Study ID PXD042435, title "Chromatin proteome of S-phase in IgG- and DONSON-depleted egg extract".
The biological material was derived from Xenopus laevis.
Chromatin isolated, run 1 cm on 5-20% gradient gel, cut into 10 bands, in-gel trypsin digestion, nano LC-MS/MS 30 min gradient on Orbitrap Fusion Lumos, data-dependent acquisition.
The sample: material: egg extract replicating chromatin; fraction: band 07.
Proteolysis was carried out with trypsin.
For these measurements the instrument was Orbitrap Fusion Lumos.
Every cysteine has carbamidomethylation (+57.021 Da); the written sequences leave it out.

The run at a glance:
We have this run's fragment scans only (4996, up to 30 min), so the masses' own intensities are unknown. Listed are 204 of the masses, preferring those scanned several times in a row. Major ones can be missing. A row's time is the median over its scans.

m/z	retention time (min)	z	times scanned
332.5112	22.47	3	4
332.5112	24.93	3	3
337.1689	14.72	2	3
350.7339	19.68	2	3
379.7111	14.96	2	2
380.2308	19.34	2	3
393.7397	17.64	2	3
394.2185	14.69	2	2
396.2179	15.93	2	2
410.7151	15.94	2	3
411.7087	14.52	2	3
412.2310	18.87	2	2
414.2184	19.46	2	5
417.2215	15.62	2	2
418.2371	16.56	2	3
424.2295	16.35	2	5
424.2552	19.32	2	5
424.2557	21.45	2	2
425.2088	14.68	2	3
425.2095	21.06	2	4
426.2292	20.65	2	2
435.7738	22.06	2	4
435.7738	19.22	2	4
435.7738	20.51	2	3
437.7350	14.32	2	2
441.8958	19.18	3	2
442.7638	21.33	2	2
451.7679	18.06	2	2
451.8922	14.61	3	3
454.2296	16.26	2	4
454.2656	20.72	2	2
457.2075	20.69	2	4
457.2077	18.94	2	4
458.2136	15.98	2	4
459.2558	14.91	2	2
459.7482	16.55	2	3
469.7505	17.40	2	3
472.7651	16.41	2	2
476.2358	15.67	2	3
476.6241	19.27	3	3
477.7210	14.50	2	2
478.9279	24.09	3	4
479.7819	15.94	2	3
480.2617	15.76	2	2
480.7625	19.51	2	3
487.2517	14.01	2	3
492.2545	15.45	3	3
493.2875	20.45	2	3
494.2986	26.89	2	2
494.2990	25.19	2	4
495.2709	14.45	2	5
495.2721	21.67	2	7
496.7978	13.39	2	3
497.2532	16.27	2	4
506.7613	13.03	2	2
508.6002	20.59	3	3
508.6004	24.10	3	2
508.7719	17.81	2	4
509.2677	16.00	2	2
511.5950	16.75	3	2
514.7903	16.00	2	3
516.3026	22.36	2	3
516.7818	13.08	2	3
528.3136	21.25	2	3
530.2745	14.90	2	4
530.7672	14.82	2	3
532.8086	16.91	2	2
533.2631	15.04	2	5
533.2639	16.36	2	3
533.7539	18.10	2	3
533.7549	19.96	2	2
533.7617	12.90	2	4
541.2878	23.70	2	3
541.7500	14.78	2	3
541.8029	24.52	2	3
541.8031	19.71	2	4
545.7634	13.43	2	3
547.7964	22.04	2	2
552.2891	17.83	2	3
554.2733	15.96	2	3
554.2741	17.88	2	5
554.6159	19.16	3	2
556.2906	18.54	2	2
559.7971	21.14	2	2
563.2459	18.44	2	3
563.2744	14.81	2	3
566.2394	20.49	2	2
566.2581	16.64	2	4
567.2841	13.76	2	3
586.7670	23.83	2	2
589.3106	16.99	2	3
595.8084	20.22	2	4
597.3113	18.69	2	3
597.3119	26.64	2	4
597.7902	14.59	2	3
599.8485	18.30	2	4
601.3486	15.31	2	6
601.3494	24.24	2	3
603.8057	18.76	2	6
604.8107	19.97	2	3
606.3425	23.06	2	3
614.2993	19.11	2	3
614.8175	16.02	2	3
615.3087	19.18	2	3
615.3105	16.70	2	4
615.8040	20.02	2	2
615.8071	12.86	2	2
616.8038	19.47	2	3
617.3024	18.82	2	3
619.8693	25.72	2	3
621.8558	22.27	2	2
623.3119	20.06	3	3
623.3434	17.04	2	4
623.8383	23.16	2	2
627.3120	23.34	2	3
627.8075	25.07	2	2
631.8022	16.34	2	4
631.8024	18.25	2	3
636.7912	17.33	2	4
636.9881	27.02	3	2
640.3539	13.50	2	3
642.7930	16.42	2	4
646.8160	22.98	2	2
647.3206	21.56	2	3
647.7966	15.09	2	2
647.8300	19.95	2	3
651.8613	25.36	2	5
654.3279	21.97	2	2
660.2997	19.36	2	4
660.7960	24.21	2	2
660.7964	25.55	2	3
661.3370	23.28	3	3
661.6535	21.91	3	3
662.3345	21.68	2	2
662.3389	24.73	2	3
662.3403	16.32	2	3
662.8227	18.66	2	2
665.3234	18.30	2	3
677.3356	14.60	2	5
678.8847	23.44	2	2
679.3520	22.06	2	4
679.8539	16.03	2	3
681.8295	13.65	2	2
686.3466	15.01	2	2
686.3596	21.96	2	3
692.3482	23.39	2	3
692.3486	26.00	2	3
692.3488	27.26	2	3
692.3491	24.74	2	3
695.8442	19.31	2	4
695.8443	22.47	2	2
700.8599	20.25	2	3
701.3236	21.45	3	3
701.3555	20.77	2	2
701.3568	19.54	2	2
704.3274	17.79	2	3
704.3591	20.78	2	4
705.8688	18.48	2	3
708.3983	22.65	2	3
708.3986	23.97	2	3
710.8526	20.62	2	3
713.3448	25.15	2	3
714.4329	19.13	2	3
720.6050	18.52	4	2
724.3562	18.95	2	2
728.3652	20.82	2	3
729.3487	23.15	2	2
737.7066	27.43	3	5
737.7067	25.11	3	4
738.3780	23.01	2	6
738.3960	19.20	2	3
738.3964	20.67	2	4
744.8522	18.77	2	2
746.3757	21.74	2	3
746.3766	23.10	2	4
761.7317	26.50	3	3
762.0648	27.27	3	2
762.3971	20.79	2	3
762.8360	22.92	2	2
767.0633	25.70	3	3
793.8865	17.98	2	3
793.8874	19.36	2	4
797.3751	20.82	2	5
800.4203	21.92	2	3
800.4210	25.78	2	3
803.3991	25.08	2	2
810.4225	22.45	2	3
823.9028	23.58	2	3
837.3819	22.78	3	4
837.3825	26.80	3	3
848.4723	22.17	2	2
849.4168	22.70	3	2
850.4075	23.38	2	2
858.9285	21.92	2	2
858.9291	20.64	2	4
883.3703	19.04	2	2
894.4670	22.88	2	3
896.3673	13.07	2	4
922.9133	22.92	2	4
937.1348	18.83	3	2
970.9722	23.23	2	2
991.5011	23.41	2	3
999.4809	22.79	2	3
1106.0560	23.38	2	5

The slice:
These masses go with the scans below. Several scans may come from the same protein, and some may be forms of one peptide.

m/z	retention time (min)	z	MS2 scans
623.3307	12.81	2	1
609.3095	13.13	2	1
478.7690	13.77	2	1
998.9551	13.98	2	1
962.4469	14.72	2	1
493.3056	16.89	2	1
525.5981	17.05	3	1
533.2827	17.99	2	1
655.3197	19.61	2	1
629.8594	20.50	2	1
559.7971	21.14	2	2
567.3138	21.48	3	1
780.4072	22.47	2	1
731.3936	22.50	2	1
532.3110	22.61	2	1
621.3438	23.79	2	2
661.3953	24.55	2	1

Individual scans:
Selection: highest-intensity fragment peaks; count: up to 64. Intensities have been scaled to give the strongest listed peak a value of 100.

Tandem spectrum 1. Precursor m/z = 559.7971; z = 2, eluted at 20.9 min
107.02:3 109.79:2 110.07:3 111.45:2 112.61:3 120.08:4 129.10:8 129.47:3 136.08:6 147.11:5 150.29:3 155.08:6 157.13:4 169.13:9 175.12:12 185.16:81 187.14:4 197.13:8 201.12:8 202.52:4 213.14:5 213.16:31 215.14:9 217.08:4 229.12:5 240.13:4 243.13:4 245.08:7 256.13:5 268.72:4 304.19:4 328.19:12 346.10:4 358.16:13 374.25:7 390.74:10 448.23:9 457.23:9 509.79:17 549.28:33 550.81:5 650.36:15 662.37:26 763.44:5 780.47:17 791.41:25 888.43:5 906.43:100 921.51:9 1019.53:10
Explained peaks: 175.12 [y1], 185.16 [a2], 187.14 [internal-LT-CO], 197.13 [internal-LT-H2O], 201.12 [internal-LD-CO], 213.16 [b2], 215.14 [internal-LT], 217.08 [internal-DE-CO], 229.12 [internal-LD], 243.13 [internal-EL], 245.08 [internal-DE], 328.19 [b3], 358.16 [internal-LDE], 448.23 [y3], 457.23 [b4], 549.28 [y4], 662.37 [y5], 791.41 [y6], 888.43 [y7-H2O], 906.43 [y7], 1019.53 [y8]
Possible identities:
1) VLDELTLCR [likely, 75%]
2) VLDEITLCR [unlikely, 20%]
From: Keratin, type I cytoskeletal 19 (krt19.L, Q6IRP5) (or a close relative)

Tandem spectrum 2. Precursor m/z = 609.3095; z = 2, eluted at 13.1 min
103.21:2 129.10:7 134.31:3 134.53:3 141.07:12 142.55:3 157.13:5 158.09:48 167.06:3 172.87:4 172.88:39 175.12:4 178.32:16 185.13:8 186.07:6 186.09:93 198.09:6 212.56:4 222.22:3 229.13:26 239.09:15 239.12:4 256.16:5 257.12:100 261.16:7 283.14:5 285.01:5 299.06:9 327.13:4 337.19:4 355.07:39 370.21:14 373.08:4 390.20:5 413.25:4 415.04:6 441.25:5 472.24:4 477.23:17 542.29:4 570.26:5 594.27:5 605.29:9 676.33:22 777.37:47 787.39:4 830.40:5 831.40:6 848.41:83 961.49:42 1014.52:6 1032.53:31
Explained peaks: 129.10 [y1-H2O], 157.13 [internal-AL-CO], 158.09 [a2], 185.13 [internal-AL], 186.09 [b2], 229.13 [a3], 256.16 [internal-AAL], 257.12 [b3], 261.16 [y2], 370.21 [b4], 390.20 [y3], 441.25 [b5], 477.23 [y4], 542.29 [b6], 605.29 [y5], 676.33 [y6], 777.37 [y7], 830.40 [y8-H2O], 848.41 [y8], 961.49 [y9], 1014.52 [y10-H2O], 1032.53 [y10]
Possible identities:
1) NAALATAQSENK [confident, 99%]
From: Lamin-B1.S (lmnb1.S, P09010)

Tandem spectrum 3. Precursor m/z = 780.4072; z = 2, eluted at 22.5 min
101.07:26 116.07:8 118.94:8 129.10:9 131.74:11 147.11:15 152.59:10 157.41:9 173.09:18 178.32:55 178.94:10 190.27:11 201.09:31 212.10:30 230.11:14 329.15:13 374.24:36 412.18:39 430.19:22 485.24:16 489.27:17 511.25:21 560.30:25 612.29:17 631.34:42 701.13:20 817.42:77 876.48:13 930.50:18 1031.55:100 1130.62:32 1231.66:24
Explained peaks: 101.07 [imm Q], 147.11 [y1], 173.09 [a2], 201.09 [b2], 212.10 [internal-QT-H2O], 230.11 [internal-QT], 329.15 [b3], 374.24 [y4], 412.18 [b4-H2O], 430.19 [b4], 489.27 [y5], 511.25 [b5-H2O], 560.30 [y6], 612.29 [b6-H2O], 631.34 [y7], 817.42 [y8], 930.50 [y9], 1031.55 [y10], 1130.62 [y11], 1231.66 [y12]
Possible identities:
1) AEQTVTIWAADAGVK [confident, 99%]
From: Lamin-B1.S (lmnb1.S, P09010)

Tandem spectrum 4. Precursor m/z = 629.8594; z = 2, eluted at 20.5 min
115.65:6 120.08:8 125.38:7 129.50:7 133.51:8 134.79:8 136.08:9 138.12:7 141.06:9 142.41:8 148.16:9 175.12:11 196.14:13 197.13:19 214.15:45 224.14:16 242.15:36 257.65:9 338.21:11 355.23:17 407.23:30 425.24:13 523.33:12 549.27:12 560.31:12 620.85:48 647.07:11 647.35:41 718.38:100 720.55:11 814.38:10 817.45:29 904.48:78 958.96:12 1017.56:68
Explained peaks: 175.12 [y1], 214.15 [a2], 224.14 [b2-H2O], 242.15 [b2], 338.21 [b3-NH3], 355.23 [b3], 425.24 [b4-NH3], 523.33 [b5-H2O], 560.31 [y5], 620.85 [precursor-H2O²⁺], 647.35 [y6], 718.38 [y7], 817.45 [y8], 904.48 [y9], 1017.56 [y10]
Possible identities:
1) QLLSVASSGLQR [confident, 99%]
From: Nucleoporin p58/p45 (XELAEV_18013773mg, A0A974HZB8)

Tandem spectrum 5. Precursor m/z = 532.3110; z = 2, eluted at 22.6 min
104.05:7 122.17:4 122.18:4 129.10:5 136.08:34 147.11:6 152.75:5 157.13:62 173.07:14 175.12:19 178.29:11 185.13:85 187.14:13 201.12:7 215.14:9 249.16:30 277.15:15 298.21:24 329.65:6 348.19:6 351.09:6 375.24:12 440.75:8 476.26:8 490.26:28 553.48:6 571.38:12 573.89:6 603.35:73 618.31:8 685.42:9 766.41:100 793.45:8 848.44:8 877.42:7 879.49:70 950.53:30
Explained peaks: 136.08 [imm Y], 157.13 [a2], 175.12 [y1], 185.13 [b2], 201.12 [internal-TV], 249.16 [internal-LY-CO], 277.15 [internal-LY], 298.21 [b3], 348.19 [internal-ALY], 375.24 [y3], 490.26 [y4], 603.35 [y5], 766.41 [y6], 879.49 [y7], 950.53 [y8]
Possible identities:
1) LALYIDTVR [confident, 99%]
From: Lamin-B1.S (lmnb1.S, P09010)

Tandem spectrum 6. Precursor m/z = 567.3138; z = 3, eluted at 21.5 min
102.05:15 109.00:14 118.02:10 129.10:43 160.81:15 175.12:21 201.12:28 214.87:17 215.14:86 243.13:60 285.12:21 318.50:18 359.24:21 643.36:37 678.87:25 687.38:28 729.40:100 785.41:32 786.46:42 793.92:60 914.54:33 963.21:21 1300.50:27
Explained peaks: 102.05 [imm E], 175.12 [y1], 215.14 [a2], 243.13 [b2], 359.24 [y3], 643.36 [y11²⁺], 678.87 [y12²⁺], 729.40 [y13²⁺], 785.41 [y14-NH3²⁺], 786.46 [y7], 793.92 [y14²⁺], 914.54 [y8]
Possible identities:
1) IETAEELKNAEIALR [confident, 99%]
From: Nucleoporin p58/p45 (XELAEV_18013773mg, A0A974HZB8) (or a close relative)

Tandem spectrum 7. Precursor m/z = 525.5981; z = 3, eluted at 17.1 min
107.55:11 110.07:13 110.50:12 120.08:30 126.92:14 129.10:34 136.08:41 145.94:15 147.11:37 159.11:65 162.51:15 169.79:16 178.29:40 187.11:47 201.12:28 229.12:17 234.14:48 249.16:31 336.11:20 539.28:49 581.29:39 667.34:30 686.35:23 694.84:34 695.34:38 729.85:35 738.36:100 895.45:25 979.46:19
Explained peaks: 110.07 [imm H], 120.08 [imm F], 129.10 [y1-H2O], 147.11 [y1], 159.11 [a2], 187.11 [b2], 201.12 [internal-VE-CO], 229.12 [internal-VE], 234.14 [y2], 539.28 [y5], 667.34 [y6], 694.84 [y12²⁺], 695.34 [y12²⁺ iso1], 729.85 [y13-NH3²⁺], 738.36 [y13²⁺], 895.45 [y8]
Possible identities:
1) VSVEHQDLQASFSK [confident, 99%]
From: Lamin-B1.S (lmnb1.S, P09010)

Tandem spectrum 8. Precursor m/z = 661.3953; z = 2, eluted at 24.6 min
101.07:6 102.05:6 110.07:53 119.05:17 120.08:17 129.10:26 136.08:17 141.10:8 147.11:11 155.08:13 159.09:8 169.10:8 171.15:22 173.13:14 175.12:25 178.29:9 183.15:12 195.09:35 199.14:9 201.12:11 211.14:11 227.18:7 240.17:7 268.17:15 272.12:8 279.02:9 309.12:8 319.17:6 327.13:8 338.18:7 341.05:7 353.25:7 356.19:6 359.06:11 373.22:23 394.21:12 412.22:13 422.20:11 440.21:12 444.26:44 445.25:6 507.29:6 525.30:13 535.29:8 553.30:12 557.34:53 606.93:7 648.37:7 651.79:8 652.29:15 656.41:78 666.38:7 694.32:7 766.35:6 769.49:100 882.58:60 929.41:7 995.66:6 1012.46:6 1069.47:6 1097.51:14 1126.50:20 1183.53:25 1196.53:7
Explained peaks: 141.10 [internal-AP-CO], 155.08 [internal-GP], 169.10 [internal-AP], 175.12 [y1], 183.15 [internal-PI-CO], 211.14 [internal-PI], 227.18 [internal-IL], 268.17 [internal-GPI], 309.12 [b4-H2O], 327.13 [b4], 356.19 [y3-NH3], 373.22 [y3], 412.22 [a5], 422.20 [b5-H2O], 440.21 [b5], 444.26 [y4], 525.30 [a6], 535.29 [b6-H2O], 553.30 [b6], 557.34 [y5], 648.37 [b7-H2O], 656.41 [y6], 666.38 [b7], 769.49 [y7], 882.58 [y8], 995.66 [y9]
Possible identities:
1) GDGPILLVLAPTR [confident, 99%]
From: Probable ATP-dependent RNA helicase DDX5 (XELAEV_18046869mg, A0A974BU70)

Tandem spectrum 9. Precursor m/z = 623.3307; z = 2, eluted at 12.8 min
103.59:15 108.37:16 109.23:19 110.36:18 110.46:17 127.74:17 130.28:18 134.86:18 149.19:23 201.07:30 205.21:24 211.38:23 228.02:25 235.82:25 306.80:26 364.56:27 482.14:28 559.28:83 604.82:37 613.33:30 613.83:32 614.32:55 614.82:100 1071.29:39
Explained peaks: no assignments
Possible identities: none found

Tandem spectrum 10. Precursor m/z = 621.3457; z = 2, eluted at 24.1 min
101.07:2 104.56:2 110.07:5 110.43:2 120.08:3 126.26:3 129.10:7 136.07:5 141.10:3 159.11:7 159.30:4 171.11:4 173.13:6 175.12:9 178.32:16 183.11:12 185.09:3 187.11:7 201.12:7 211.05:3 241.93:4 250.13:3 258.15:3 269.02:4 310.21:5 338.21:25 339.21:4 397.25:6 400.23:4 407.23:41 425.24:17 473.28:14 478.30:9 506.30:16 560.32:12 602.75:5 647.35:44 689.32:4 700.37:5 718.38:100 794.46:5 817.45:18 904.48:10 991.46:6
Compared with scan 4, the neutral mass is about 17.03 Da lighter. Shared peaks include scan 4's y1, y5, y6, y7, y8 and y9. Shifted by that mass: that scan's b3 to 338.21.
Explained peaks: 101.07 [imm Q], 159.11 [internal-SV-CO], 171.11 [internal-VA], 173.13 [internal-LS-CO], 175.12 [y1], 183.11 [internal-LS-H2O], 187.11 [internal-SV], 201.12 [internal-LS], 310.21 [a3], 338.21 [b3], 397.25 [a4], 407.23 [b4-H2O], 425.24 [b4], 473.28 [y4], 506.30 [b5-H2O], 560.32 [y5], 647.35 [y6], 700.37 [y7-H2O], 718.38 [y7], 817.45 [y8], 904.48 [y9]
Possible identities:
1) [-17.0265]-QLLSVASSGLQR [confident, 99%]
From: Nucleoporin p58/p45 (XELAEV_18013773mg, A0A974HZB8)

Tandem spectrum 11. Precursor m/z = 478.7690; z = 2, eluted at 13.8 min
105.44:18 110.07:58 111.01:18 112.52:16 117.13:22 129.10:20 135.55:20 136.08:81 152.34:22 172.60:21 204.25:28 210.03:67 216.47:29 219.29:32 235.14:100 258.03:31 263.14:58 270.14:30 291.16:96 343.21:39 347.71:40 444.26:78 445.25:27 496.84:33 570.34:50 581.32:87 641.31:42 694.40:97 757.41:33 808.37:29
Explained peaks: 110.07 [imm H], 136.08 [imm Y], 235.14 [a2], 263.14 [b2], 270.14 [internal-TAP], 291.16 [y5²⁺], 343.21 [y3], 347.71 [y6²⁺], 444.26 [y4], 581.32 [y5], 694.40 [y6]
Possible identities:
1) YVLHTAPR [confident, 98%]
From: Maternal DNA replication licensing factor mcm3 (mmcm3, P49739)

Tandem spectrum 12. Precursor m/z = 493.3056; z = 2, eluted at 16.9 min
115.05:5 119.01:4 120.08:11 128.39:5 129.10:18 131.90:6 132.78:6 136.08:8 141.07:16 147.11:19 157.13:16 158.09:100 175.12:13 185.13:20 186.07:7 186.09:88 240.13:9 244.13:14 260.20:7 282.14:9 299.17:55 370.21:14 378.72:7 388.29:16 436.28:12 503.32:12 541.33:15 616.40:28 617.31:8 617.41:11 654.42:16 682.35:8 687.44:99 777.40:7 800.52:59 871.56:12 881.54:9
Explained peaks: 129.10 [y1-H2O], 147.11 [y1], 157.13 [internal-AL-CO], 158.09 [a2], 185.13 [internal-AL], 186.09 [b2], 244.13 [internal-DK], 260.20 [y2], 282.14 [b3-NH3], 299.17 [b3], 370.21 [b4], 388.29 [y3], 436.28 [y8²⁺], 503.32 [y4], 616.40 [y5], 687.44 [y6], 800.52 [y7], 871.56 [y8]
Possible identities:
1) NALAIDKLK [confident, 99%]
From: Nucleoporin p58/p45 (XELAEV_18013773mg, A0A974HZB8)

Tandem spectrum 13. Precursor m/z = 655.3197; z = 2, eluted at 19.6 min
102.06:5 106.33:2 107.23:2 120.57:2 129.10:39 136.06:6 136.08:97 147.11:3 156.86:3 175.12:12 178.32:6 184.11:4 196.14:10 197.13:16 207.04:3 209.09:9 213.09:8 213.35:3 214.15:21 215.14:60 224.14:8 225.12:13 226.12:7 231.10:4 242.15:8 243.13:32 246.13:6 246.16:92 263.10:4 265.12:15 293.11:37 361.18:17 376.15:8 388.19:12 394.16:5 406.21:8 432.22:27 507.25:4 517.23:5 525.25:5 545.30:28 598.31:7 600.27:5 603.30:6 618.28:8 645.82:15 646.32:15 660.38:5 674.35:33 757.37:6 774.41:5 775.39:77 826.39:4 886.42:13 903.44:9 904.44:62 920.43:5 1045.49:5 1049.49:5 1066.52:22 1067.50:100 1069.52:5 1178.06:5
Explained peaks: 102.06 [a1], 136.08 [imm Y], 175.12 [y1], 213.09 [internal-ET-H2O], 215.14 [a2], 225.12 [b2-H2O], 231.10 [internal-ET], 243.13 [b2], 246.16 [y2], 265.12 [internal-YE-CO], 293.11 [internal-YE], 361.18 [y3], 376.15 [internal-YET-H2O], 388.19 [b3-H2O], 394.16 [internal-YET], 432.22 [y4], 507.25 [internal-LYET], 517.23 [b4-H2O], 525.25 [y9-H2O²⁺], 545.30 [y5], 618.28 [b5-H2O], 674.35 [y6], 775.39 [y7], 886.42 [y8-H2O], 904.44 [y8], 1049.49 [y9-H2O], 1067.50 [y9]
Possible identities:
1) ELYETELADAR [confident, 99%]
From: Lamin-B1.S (lmnb1.S, P09010)

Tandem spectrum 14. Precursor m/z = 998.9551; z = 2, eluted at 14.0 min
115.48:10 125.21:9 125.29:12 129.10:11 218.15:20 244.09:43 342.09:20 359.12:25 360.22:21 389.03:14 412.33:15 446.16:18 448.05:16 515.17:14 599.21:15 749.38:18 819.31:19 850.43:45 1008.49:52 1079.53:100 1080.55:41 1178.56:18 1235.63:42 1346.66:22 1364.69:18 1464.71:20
Explained peaks: 129.10 [y1-H2O], 218.15 [y2], 244.09 [b2], 342.09 [b3-NH3], 359.12 [b3], 360.22 [y4], 446.16 [b4], 515.17 [b5-H2O], 749.38 [y9], 819.31 [b8], 850.43 [y10], 1008.49 [y12], 1079.53 [y13], 1235.63 [y15], 1346.66 [y16-NH3], 1464.71 [y17]
Possible identities:
1) NEDSSTQGVASATGSSSAAAAK [confident, 99%]
From: Protein enabled homolog (XELAEV_18026281mg, A0A974HJ54)

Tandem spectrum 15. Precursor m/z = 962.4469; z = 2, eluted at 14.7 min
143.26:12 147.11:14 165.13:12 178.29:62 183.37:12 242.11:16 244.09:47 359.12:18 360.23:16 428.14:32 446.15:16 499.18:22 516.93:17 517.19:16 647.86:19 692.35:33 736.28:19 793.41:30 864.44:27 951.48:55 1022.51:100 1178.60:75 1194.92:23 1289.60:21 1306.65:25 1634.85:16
Explained peaks: 147.11 [y1], 244.09 [b2], 359.12 [b3], 360.23 [y4], 428.14 [b4-H2O], 446.15 [b4], 499.18 [b5-H2O], 517.19 [b5], 692.35 [y8], 793.41 [y9], 864.44 [y10], 951.48 [y11], 1022.51 [y12], 1178.60 [y14], 1306.65 [y15]
Possible identities:
1) NEDSATQGVASATGTSSAAAK [confident, 99%]
From: a variant or close relative of Protein enabled homolog (XELAEV_18026281mg, A0A974HJ54)

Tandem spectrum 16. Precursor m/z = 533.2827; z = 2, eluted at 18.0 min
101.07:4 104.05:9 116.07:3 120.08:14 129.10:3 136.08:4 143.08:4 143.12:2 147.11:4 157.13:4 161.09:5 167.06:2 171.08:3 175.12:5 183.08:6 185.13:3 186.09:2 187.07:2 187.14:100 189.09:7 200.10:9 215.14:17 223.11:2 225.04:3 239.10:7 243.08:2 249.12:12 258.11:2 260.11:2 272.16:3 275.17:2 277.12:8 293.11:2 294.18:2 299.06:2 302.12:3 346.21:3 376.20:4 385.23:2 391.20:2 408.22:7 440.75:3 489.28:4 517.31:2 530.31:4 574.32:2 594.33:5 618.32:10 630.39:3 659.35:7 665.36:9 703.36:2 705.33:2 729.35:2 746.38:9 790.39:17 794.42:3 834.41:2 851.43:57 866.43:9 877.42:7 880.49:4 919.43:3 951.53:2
Explained peaks: 120.08 [imm F], 129.10 [y1-H2O], 147.11 [y1], 187.07 [internal-GE], 187.14 [a2], 215.14 [b2], 258.11 [internal-GEA], 272.16 [b3], 294.18 [y2], 391.20 [y3-NH3], 408.22 [y3], 594.33 [y5], 665.36 [y6], 794.42 [y7], 834.41 [y8-NH3], 851.43 [y8]
Possible identities:
1) TIGEASVNFK [confident, 99%]
From: Lamin-B1.S (lmnb1.S, P09010)
Probably co-isolated: STMQELNSR (2+), giving 175.12 [y1], 189.09 [b2], 376.20 [y3], 489.28 [y4], 618.32 [y5], 746.38 [y6], 877.42 [y7]

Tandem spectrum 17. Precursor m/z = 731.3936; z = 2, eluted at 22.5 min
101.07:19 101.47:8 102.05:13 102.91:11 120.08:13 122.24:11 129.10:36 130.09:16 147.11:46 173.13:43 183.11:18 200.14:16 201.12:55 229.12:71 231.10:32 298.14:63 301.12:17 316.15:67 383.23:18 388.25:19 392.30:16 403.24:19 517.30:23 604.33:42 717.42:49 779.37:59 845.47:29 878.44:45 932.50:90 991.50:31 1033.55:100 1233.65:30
Explained peaks: 101.07 [imm Q], 102.05 [imm E], 129.10 [y1-H2O], 130.09 [y1-NH3], 147.11 [y1], 201.12 [a2], 229.12 [b2], 298.14 [b3-H2O], 316.15 [b3], 388.25 [y3], 517.30 [y4], 604.33 [y5], 717.42 [y6], 845.47 [y7], 932.50 [y8], 1033.55 [y9], 1233.65 [y11]
Possible identities:
1) IDSLTSQLSELQK [confident, 99%]
From: Lamin-B1.S (lmnb1.S, P09010)

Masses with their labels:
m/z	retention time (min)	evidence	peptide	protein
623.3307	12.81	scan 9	unknown	-
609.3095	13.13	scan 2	NAALATAQSENK	lmnb1.S
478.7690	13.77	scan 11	YVLHTAPR	mmcm3
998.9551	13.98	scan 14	NEDSSTQGVASATGSSSAAAAK	Protein enabled homolog (A0A974HJ54)
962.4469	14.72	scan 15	NEDSATQGVASATGTSSAAAK	a variant or close relative of Protein enabled homolog (A0A974HJ54)
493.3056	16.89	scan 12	NALAIDKLK	Nucleoporin p58/p45 (A0A974HZB8)
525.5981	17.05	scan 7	VSVEHQDLQASFSK	lmnb1.S
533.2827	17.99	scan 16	TIGEASVNFK	lmnb1.S
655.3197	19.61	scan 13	ELYETELADAR	lmnb1.S
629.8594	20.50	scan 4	QLLSVASSGLQR	Nucleoporin p58/p45 (A0A974HZB8)
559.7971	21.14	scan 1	VLDELTLCR (I or L uncertain)	krt19.L (or a close relative)
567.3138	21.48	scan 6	IETAEELKNAEIALR	Nucleoporin p58/p45 (A0A974HZB8) (or a close relative)
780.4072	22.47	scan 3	AEQTVTIWAADAGVK	lmnb1.S
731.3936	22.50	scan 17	IDSLTSQLSELQK	lmnb1.S
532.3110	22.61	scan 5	LALYIDTVR	lmnb1.S
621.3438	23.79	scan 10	[-17.0265]-QLLSVASSGLQR	Nucleoporin p58/p45 (A0A974HZB8)
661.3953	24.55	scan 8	GDGPILLVLAPTR	Probable ATP-dependent RNA helicase DDX5 (A0A974BU70)

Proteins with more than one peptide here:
- Scans 2, 3, 5, 7, 13, 16 and 17: 7 peptides of Lamin-B1.S (lmnb1.S, P09010). These scans cover residues 43-51, 80-90, 110-123, 146-157, 300-312, 473-482 and 491-505 of its 583 residues.
- Scans 4, 6, 10 and 12: 3 peptides of Nucleoporin p58/p45 (XELAEV_18013773mg, A0A974HZB8). These scans cover residues 292-327 of its 599 residues. 1 of the peptides could also come from a close relative.
- Scans 14 and 15: 2 peptides of Protein enabled homolog (XELAEV_18026281mg, A0A974HJ54) or of its close relatives.